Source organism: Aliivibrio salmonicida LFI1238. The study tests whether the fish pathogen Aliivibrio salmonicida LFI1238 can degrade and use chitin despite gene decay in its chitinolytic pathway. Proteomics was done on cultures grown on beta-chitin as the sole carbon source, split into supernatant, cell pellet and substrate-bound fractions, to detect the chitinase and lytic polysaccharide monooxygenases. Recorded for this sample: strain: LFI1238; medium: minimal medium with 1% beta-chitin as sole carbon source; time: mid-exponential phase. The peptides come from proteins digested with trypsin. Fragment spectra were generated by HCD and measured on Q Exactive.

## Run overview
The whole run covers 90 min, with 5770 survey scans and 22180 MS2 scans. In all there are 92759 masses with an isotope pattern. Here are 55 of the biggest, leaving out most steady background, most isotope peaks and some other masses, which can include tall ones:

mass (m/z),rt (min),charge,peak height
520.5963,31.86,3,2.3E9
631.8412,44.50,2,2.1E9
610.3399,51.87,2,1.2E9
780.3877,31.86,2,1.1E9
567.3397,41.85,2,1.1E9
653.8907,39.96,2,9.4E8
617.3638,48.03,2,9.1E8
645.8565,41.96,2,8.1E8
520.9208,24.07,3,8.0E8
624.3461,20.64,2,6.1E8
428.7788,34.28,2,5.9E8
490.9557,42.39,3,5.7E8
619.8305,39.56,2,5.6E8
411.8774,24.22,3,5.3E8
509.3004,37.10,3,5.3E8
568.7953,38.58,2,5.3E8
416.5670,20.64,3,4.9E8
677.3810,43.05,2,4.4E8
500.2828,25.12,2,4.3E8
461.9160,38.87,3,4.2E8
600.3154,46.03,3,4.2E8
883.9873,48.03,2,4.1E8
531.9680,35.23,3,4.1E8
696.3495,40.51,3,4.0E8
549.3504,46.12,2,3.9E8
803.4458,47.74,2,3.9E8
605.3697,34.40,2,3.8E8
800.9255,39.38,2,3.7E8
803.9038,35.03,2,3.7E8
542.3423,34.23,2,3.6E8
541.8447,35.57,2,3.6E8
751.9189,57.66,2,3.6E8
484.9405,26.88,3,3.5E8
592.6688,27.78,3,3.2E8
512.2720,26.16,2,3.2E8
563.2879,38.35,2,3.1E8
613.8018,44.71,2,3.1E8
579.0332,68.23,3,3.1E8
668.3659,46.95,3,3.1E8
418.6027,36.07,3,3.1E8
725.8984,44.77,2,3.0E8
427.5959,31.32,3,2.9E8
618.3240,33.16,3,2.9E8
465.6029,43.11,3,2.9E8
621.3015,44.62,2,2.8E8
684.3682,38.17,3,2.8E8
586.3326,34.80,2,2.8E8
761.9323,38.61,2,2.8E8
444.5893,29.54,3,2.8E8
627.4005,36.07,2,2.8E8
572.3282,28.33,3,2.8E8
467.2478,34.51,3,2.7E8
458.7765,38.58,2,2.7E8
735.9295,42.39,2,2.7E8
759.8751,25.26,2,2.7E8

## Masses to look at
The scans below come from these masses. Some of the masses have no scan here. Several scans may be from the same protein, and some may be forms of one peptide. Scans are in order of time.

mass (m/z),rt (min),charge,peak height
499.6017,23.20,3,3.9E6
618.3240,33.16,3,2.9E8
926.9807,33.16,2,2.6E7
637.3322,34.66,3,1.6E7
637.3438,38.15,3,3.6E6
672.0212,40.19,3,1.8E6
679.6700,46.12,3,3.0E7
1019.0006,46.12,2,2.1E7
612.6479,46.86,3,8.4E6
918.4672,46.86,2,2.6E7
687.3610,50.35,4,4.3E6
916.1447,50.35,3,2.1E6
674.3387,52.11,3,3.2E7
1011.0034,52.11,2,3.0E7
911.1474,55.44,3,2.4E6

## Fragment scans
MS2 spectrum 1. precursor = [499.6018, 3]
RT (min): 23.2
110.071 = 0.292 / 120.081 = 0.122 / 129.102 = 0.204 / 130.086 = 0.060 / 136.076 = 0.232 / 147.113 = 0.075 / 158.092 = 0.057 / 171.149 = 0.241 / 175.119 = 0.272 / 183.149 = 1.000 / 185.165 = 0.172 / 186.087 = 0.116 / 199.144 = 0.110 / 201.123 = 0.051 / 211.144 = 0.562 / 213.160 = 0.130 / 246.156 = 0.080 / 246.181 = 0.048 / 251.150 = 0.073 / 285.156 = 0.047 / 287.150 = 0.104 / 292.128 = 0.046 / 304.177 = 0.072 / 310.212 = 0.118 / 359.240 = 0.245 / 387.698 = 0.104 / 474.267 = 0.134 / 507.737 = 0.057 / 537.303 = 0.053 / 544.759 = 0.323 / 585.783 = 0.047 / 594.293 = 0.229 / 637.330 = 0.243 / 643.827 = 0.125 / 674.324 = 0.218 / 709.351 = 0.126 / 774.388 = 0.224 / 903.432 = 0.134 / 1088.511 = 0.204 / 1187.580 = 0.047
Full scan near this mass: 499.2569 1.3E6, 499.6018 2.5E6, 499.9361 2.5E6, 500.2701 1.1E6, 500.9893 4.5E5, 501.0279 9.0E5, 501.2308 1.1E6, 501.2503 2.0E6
Likeliest peptide: PLVVGQEHYDIAR, very high, 99%
Fragment assignments: 175.12 -> y1, 246.16 -> y2, 359.24 -> y3, 474.27 -> y4, 637.33 -> y5, 774.39 -> y6, 387.70 -> y6++, 903.43 -> y7, 1088.51 -> y9, 544.76 -> y9++, 1187.58 -> y10, 594.29 -> y10++, 643.83 -> y11++, 211.14 -> b2, 310.21 -> b3, 158.09 -> y1-NH3, 507.74 -> y8-NH3++, 585.78 -> y10-NH3++, 183.15 -> a2, 171.15 -> int. VV-CO, 185.17 -> int. LV-CO, 186.09 -> int. GQ, 199.14 -> int. VV, 213.16 -> int. LV, 285.16 -> int. VGQ, 110.07 -> immonium H, 136.08 -> immonium Y

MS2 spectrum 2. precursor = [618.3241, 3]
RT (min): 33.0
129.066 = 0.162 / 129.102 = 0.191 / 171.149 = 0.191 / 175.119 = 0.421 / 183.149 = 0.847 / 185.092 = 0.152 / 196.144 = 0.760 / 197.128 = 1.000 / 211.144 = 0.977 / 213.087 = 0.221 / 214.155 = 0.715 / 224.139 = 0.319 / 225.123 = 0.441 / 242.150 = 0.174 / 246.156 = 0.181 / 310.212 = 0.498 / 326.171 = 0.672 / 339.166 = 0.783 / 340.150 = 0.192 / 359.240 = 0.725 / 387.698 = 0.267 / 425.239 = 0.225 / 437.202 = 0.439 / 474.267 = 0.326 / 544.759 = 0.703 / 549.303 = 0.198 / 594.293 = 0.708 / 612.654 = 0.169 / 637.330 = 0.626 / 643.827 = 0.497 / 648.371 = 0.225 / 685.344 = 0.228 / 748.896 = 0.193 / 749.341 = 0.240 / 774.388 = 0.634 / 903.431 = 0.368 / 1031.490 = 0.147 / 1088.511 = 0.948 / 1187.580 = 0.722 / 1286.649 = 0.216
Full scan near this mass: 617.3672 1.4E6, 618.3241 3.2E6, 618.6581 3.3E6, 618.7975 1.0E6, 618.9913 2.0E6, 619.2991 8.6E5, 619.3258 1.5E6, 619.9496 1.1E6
Relative to scan 1, the neutral mass is about 356.17 Da heavier. Recurring here: scan 1's y6, y6++, y7, y9, y9++, y10, y10++ and y11++.
Likeliest peptide: QLDPLVVGQEHYDIAR, very high, 99%
Fragment assignments: 175.12 -> y1, 246.16 -> y2, 359.24 -> y3, 474.27 -> y4, 637.33 -> y5, 774.39 -> y6, 387.70 -> y6++, 903.43 -> y7, 1031.49 -> y8, 1088.51 -> y9, 544.76 -> y9++, 1187.58 -> y10, 594.29 -> y10++, 1286.65 -> y11, 643.83 -> y11++, 748.90 -> y13++, 242.15 -> b2, 224.14 -> b2-H2O, 225.12 -> b2-NH3, 339.17 -> b3-H2O, 340.15 -> b3-NH3, 437.20 -> b4-NH3, 549.30 -> b5-H2O, 648.37 -> b6-H2O, 214.16 -> a2, 183.15 -> int. PL-CO, 185.09 -> int. DP-CO, 211.14 -> int. PL, 213.09 -> int. DP, 310.21 -> int. PLV, 326.17 -> int. LDP, 425.24 -> int. DPLV

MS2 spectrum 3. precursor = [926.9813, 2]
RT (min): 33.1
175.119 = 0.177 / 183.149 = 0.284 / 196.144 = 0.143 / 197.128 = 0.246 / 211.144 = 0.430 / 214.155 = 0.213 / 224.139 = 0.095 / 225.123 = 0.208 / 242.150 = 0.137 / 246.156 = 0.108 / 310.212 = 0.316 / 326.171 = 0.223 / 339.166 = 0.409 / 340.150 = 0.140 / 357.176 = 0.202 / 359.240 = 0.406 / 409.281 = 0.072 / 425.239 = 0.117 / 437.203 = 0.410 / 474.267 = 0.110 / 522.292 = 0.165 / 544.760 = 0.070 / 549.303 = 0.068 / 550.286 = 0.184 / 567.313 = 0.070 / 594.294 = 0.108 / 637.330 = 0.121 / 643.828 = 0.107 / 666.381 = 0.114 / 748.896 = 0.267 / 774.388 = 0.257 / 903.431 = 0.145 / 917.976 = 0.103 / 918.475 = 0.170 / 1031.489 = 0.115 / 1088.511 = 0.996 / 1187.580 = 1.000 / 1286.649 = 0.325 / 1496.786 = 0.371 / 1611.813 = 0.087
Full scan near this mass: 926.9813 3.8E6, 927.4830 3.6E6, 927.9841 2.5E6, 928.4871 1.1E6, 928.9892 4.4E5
The same neutral mass as scan 2, at another charge and at about the same time. Recurring here: scan 2's y8, y9, y9++, y10, y10++, y11, y11++ and y13++.
Likeliest peptide: QLDPLVVGQEHYDIAR, very high, 99%
Fragment assignments: 175.12 -> y1, 246.16 -> y2, 359.24 -> y3, 474.27 -> y4, 637.33 -> y5, 774.39 -> y6, 903.43 -> y7, 1031.49 -> y8, 1088.51 -> y9, 544.76 -> y9++, 1187.58 -> y10, 594.29 -> y10++, 1286.65 -> y11, 643.83 -> y11++, 1496.79 -> y13, 748.90 -> y13++, 1611.81 -> y14, 242.15 -> b2, 357.18 -> b3, 567.31 -> b5, 666.38 -> b6, 224.14 -> b2-H2O, 225.12 -> b2-NH3, 339.17 -> b3-H2O, 340.15 -> b3-NH3, 437.20 -> b4-NH3, 549.30 -> b5-H2O, 550.29 -> b5-NH3, 214.16 -> a2, 917.98 -> p-H2O++, 918.48 -> p-NH3++, 183.15 -> int. PL-CO, 211.14 -> int. PL, 310.21 -> int. PLV, 326.17 -> int. LDP, 409.28 -> int. PLVV, 425.24 -> int. DPLV

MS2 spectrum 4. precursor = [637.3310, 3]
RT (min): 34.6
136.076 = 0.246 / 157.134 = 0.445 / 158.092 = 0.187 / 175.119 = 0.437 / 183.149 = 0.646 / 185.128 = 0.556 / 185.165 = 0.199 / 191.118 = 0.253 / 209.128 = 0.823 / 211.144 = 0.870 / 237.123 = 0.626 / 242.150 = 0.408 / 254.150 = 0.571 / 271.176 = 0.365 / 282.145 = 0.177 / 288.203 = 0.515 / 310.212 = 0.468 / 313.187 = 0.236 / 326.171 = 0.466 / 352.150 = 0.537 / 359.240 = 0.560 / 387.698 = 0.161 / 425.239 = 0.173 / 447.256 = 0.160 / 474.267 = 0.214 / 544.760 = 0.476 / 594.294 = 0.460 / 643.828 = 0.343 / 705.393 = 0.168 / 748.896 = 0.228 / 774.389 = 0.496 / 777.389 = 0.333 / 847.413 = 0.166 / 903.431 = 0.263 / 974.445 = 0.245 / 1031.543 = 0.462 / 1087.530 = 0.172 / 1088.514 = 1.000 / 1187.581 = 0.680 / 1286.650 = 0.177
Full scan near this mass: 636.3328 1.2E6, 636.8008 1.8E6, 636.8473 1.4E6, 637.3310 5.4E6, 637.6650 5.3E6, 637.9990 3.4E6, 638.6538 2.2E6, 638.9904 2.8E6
Likeliest peptide: (+57.02)-QLDPLVVGQEHYDIAR, very low, 35%; or QLD(+57.02)PLVVGQEHYDIAR, very low, 20%
The doubt is over which residue is modified.
Fragment assignments for the first candidate: 175.12 -> y1, 359.24 -> y3, 474.27 -> y4, 774.39 -> y6, 387.70 -> y6++, 903.43 -> y7, 1088.51 -> y9, 544.76 -> y9++, 1187.58 -> y10, 594.29 -> y10++, 1286.65 -> y11, 643.83 -> y11++, 748.90 -> y13++, 282.15 -> b2-NH3, 705.39 -> b6-H2O, 158.09 -> a1, 271.18 -> a2, 157.13 -> int. IA-CO, 183.15 -> int. PL-CO, 185.13 -> int. IA, 211.14 -> int. PL, 310.21 -> int. PLV, 326.17 -> int. LDP, 425.24 -> int. DPLV, 136.08 -> immonium Y

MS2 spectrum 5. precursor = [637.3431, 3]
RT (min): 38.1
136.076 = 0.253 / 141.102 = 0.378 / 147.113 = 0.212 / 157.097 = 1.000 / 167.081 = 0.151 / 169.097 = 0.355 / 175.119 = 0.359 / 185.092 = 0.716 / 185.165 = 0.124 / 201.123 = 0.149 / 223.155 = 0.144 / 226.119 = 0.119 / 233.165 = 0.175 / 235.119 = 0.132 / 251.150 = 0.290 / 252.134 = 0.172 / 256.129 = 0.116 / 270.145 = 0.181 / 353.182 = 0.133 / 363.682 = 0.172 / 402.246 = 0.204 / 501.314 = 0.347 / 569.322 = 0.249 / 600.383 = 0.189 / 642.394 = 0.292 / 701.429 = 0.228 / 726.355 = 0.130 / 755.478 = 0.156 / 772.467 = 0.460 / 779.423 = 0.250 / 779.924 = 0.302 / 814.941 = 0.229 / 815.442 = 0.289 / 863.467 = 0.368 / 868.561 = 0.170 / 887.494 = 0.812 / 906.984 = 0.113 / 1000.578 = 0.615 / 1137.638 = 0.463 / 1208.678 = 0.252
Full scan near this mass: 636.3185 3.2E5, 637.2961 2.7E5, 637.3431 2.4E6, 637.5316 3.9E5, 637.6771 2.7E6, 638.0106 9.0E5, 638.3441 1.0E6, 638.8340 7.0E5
Likeliest peptide: PSPATTFAHLDATVVLNR, very high, 99%
Fragment assignments: 175.12 -> y1, 402.25 -> y3, 501.31 -> y4, 600.38 -> y5, 701.43 -> y6, 772.47 -> y7, 887.49 -> y8, 1000.58 -> y9, 1137.64 -> y10, 569.32 -> y10++, 1208.68 -> y11, 779.42 -> y14++, 814.94 -> y15++, 863.47 -> y16++, 906.98 -> y17++, 185.09 -> b2, 353.18 -> b4, 167.08 -> b2-H2O, 157.10 -> a2, 141.10 -> int. PA-CO, 169.10 -> int. PA, 201.12 -> int. TV, 223.16 -> int. HL-CO, 251.15 -> int. HL, 252.13 -> int. PAT-H2O, 256.13 -> int. SPA, 270.15 -> int. PAT, 779.92 -> y14++ isotope, 815.44 -> y15++ isotope

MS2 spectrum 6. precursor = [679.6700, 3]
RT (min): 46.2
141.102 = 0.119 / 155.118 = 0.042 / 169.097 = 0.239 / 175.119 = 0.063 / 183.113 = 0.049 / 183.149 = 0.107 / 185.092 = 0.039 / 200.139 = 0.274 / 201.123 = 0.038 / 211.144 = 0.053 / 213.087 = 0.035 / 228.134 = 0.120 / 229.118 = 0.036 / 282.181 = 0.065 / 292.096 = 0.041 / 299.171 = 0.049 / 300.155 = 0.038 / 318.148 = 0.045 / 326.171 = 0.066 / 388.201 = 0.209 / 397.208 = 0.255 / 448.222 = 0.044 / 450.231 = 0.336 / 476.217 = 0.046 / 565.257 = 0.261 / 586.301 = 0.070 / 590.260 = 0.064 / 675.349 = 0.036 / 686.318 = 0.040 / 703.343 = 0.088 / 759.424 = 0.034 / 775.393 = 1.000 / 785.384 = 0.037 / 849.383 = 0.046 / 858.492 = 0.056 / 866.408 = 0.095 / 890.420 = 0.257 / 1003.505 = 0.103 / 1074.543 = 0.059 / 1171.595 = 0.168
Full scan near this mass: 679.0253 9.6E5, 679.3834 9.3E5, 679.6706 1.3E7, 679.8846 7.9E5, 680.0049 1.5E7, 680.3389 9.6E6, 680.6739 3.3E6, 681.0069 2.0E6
Likeliest peptide: NIASM(+15.99)GLYPAIDPLDSTSR, very high, 99%
Fragment assignments: 175.12 -> y1, 450.23 -> y4, 565.26 -> y5, 775.39 -> y7, 388.20 -> y7++, 890.42 -> y8, 1003.51 -> y9, 1074.54 -> y10, 1171.60 -> y11, 586.30 -> y11++, 228.13 -> b2, 299.17 -> b3, 590.26 -> b6, 703.34 -> b7, 866.41 -> b8, 686.32 -> b7-NH3, 849.38 -> b8-NH3, 200.14 -> a2, 675.35 -> a7, 141.10 -> int. PA-CO, 169.10 -> int. PA, 183.15 -> int. PL-CO, 185.09 -> int. DP-CO, 201.12 -> int. ID-CO, 211.14 -> int. PL, 213.09 -> int. DP, 229.12 -> int. ID, 282.18 -> int. PAI, 292.10 -> int. SM(+15.99)G, 300.16 -> int. AID, 318.15 -> int. M(+15.99)GL, 326.17 -> int. IDP, 397.21 -> int. PAID

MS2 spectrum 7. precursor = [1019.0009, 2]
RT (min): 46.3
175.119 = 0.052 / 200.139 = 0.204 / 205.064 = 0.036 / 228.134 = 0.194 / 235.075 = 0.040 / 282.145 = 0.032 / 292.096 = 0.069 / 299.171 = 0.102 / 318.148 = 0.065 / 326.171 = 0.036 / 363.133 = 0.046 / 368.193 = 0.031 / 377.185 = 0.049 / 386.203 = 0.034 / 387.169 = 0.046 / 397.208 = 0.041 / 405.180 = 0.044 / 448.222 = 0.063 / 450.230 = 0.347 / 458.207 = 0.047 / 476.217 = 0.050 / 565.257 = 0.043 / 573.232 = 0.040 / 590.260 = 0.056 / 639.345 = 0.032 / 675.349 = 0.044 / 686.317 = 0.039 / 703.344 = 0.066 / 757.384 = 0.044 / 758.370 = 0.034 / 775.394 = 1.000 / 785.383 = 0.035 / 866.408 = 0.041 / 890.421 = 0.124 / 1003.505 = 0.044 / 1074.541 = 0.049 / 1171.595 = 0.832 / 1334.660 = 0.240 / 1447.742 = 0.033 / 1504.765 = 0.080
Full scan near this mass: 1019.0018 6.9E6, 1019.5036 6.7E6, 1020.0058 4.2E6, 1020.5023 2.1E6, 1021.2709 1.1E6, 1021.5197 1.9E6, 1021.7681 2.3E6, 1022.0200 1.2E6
The same neutral mass as scan 6, in a different charge state and at about the same time. Recurring here: that scan's y1, y4, y5, y7, y8, y9, y10 and y11.
Likeliest peptide: NIASM(+15.99)GLYPAIDPLDSTSR, very high, 99%
Fragment assignments: 175.12 -> y1, 450.23 -> y4, 565.26 -> y5, 775.39 -> y7, 890.42 -> y8, 1003.51 -> y9, 1074.54 -> y10, 1171.60 -> y11, 1334.66 -> y12, 1447.74 -> y13, 1504.77 -> y14, 228.13 -> b2, 299.17 -> b3, 386.20 -> b4, 590.26 -> b6, 703.34 -> b7, 866.41 -> b8, 757.38 -> y7-H2O, 758.37 -> y7-NH3, 282.15 -> b3-NH3, 368.19 -> b4-H2O, 573.23 -> b6-NH3, 639.35 -> b7-CH4SO, 686.32 -> b7-NH3, 200.14 -> a2, 675.35 -> a7, 205.06 -> int. M(+15.99)G, 235.08 -> int. SM(+15.99), 292.10 -> int. SM(+15.99)G, 318.15 -> int. M(+15.99)GL, 326.17 -> int. IDP, 363.13 -> int. ASM(+15.99)G, 397.21 -> int. PAID, 405.18 -> int. SM(+15.99)GL

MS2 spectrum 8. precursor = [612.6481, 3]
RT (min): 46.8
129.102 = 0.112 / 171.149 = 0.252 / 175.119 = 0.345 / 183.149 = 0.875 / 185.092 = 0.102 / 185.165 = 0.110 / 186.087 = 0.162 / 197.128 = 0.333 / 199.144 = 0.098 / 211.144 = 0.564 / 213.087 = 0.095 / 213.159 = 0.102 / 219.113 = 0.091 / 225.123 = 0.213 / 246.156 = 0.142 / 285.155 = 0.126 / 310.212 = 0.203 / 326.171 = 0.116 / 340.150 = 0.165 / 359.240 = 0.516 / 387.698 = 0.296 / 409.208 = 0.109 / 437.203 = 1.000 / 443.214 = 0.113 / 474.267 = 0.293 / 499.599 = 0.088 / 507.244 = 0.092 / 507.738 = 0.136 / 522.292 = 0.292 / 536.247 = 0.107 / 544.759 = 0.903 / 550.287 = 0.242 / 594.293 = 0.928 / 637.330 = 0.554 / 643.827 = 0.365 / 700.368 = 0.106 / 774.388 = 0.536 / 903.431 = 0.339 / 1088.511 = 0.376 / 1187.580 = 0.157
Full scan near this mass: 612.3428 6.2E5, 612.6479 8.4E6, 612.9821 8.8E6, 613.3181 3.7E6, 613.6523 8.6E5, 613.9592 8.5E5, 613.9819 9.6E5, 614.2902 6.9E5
Compared with scan 3, this peptide measures about 17.03 Da lighter. Recurring here: scan 3's y5, y6, y7, y9, y9++, y10, y10++ and y11++. Shifted by that mass: that scan's b2 to 225.12, b3 to 340.15, b5 to 550.29.
Likeliest peptide: (-17.03)-QLDPLVVGQEHYDIAR, very high, 99%
Fragment assignments: 175.12 -> y1, 246.16 -> y2, 359.24 -> y3, 474.27 -> y4, 637.33 -> y5, 774.39 -> y6, 387.70 -> y6++, 903.43 -> y7, 1088.51 -> y9, 544.76 -> y9++, 1187.58 -> y10, 594.29 -> y10++, 643.83 -> y11++, 700.37 -> y12++, 499.60 -> y13+++, 225.12 -> b2, 340.15 -> b3, 437.20 -> b4, 550.29 -> b5, 443.21 -> y7-H2O++, 507.24 -> y8-H2O++, 507.74 -> y8-NH3++, 536.25 -> y9-NH3++, 197.13 -> a2, 409.21 -> a4, 522.29 -> a5, 171.15 -> int. VV-CO, 183.15 -> int. PL-CO, 185.09 -> int. DP-CO, 185.17 -> int. LV-CO, 186.09 -> int. GQ, 199.14 -> int. VV, 211.14 -> int. PL, 213.09 -> int. DP, 213.16 -> int. LV, 285.16 -> int. VGQ, 310.21 -> int. PLV, 326.17 -> int. LDP

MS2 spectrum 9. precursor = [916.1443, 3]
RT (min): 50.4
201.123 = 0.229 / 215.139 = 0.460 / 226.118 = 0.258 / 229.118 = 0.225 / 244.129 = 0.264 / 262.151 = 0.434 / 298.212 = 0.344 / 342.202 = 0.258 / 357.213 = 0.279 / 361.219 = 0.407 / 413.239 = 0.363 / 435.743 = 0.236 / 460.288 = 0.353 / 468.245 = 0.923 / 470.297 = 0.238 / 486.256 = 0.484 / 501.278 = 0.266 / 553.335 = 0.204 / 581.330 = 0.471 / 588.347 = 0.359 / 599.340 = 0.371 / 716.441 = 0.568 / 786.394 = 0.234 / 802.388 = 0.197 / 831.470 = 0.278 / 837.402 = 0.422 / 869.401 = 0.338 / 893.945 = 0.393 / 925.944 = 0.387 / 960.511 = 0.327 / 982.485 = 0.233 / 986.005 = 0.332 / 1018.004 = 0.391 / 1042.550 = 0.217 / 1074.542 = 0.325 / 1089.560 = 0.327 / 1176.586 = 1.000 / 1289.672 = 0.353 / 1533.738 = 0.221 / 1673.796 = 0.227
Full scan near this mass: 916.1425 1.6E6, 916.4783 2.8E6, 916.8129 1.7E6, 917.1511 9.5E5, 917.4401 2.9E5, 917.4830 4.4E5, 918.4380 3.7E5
Likeliest peptide: ELKDIIAILGM(+15.99)DELSEEDKQVVSR, very high, 99%
Fragment assignments: 262.15 -> y2, 361.22 -> y3, 460.29 -> y4, 588.35 -> y5, 716.44 -> y6, 831.47 -> y7, 960.51 -> y8, 1089.56 -> y9, 1176.59 -> y10, 1289.67 -> y11, 1533.74 -> y13, 869.40 -> y15++, 925.94 -> y16++, 982.49 -> y17++, 1018.00 -> y18++, 1074.54 -> y19++, 486.26 -> b4, 599.34 -> b5, 1673.80 -> y15-CH4SO, 837.40 -> y15-CH4SO++, 893.95 -> y16-CH4SO++, 986.01 -> y18-CH4SO++, 1042.55 -> y19-CH4SO++, 468.25 -> b4-H2O, 581.33 -> b5-H2O, 215.14 -> a2, 201.12 -> int. LS, 229.12 -> int. DI, 244.13 -> int. KD, 298.21 -> int. IIA, 342.20 -> int. DII, 357.21 -> int. LKD, 413.24 -> int. DIIA, 470.30 -> int. LKDI

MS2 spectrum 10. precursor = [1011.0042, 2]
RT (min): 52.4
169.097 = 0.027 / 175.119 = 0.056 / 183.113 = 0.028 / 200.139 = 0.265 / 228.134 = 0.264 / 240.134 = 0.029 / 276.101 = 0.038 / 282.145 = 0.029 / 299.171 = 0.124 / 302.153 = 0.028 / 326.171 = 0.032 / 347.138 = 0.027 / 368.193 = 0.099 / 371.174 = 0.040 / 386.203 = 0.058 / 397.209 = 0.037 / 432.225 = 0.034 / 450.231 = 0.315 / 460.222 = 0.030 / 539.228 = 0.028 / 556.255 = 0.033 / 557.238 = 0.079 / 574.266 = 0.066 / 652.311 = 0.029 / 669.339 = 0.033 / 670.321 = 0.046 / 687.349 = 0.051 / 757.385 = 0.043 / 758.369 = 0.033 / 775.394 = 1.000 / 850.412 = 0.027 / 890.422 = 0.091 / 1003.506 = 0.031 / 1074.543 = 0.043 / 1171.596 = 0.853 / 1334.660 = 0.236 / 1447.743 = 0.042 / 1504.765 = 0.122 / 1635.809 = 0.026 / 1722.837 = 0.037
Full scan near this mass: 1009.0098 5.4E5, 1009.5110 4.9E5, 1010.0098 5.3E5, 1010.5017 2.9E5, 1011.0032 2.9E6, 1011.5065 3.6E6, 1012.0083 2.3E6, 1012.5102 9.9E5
Relative to scan 7, this peptide measures about 15.99 Da lighter. The peaks in common include scan 7's y7, y8, y9, y10, y11, y12, y13 and y14. Shifted by that mass: that scan's b6 to 574.27, b7 to 687.35, b8 to 850.41.
Likeliest peptide: NIASMGLYPAIDPLDSTSR, very high, 99%
Fragment assignments: 175.12 -> y1, 450.23 -> y4, 775.39 -> y7, 890.42 -> y8, 1003.51 -> y9, 1074.54 -> y10, 1171.60 -> y11, 1334.66 -> y12, 1447.74 -> y13, 1504.77 -> y14, 1635.81 -> y15, 1722.84 -> y16, 228.13 -> b2, 299.17 -> b3, 386.20 -> b4, 574.27 -> b6, 687.35 -> b7, 850.41 -> b8, 432.23 -> y4-H2O, 757.39 -> y7-H2O, 758.37 -> y7-NH3, 282.15 -> b3-NH3, 368.19 -> b4-H2O, 556.26 -> b6-H2O, 557.24 -> b6-NH3, 669.34 -> b7-H2O, 670.32 -> b7-NH3, 200.14 -> a2, 169.10 -> int. PA, 276.10 -> int. SMG, 302.15 -> int. MGL, 326.17 -> int. IDP, 347.14 -> int. ASMG, 397.21 -> int. PAID

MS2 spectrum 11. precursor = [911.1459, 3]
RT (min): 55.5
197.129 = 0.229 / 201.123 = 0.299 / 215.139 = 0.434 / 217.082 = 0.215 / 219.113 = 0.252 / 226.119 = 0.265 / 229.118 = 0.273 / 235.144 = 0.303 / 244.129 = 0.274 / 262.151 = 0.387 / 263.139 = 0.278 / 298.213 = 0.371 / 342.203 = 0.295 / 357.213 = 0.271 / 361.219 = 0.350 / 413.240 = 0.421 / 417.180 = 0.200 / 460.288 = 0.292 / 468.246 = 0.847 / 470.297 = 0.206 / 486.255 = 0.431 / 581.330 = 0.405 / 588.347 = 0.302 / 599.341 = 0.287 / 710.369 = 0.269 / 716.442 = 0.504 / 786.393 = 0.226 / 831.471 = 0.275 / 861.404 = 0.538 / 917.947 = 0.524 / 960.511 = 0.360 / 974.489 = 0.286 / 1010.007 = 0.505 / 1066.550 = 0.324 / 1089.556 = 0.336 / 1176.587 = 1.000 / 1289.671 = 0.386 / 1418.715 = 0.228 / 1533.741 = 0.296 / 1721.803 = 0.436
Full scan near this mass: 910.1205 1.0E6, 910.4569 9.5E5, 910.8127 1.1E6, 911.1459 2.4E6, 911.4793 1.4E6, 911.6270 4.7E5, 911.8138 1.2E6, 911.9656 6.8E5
Likeliest peptide: ELKDIIAILGMDELSEEDKQVVSR selected as M+1, very high, 99%
Fragment assignments: 262.15 -> y2, 361.22 -> y3, 460.29 -> y4, 588.35 -> y5, 716.44 -> y6, 831.47 -> y7, 960.51 -> y8, 1089.56 -> y9, 1176.59 -> y10, 1289.67 -> y11, 1418.72 -> y12, 1533.74 -> y13, 1721.80 -> y15, 861.40 -> y15++, 917.95 -> y16++, 974.49 -> y17++, 1010.01 -> y18++, 1066.55 -> y19++, 486.26 -> b4, 599.34 -> b5, 468.25 -> b4-H2O, 581.33 -> b5-H2O, 215.14 -> a2, 201.12 -> int. LS, 217.08 -> int. SE, 229.12 -> int. DI, 244.13 -> int. KD, 298.21 -> int. IIA, 342.20 -> int. DII, 357.21 -> int. LKD, 413.24 -> int. DIIA, 417.18 -> int. LGMD, 470.30 -> int. LKDI

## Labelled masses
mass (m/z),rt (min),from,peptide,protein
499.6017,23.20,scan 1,PLVVGQEHYDIAR,atpD
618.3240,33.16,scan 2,QLDPLVVGQEHYDIAR,atpD
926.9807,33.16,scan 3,QLDPLVVGQEHYDIAR,atpD
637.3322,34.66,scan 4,(+57.02)-QLDPLVVGQEHYDIAR (only a guess),"atpD, if the peptide is right"
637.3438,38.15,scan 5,PSPATTFAHLDATVVLNR,atpD
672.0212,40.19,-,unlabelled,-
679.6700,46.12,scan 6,NIASM(+15.99)GLYPAIDPLDSTSR,atpD
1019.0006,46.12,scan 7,NIASM(+15.99)GLYPAIDPLDSTSR,atpD
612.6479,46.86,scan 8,(-17.03)-QLDPLVVGQEHYDIAR,atpD
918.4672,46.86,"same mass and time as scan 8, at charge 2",(-17.03)-QLDPLVVGQEHYDIAR,atpD
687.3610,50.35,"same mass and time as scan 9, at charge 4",ELKDIIAILGM(+15.99)DELSEEDKQVVSR,atpD
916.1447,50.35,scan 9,ELKDIIAILGM(+15.99)DELSEEDKQVVSR,atpD
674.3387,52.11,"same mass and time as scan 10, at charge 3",NIASMGLYPAIDPLDSTSR,atpD
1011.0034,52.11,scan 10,NIASMGLYPAIDPLDSTSR,atpD
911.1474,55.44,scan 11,ELKDIIAILGMDELSEEDKQVVSR selected as M+1,atpD

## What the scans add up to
- Scans 1, 2, 3, 5, 6, 7, 8, 9, 10 and 11: 5 peptides of ATP synthase subunit beta (atpD, B6EHG4). These scans cover residues 314-366 and 377-400 of its 467 residues. Scan 4 may belong here too.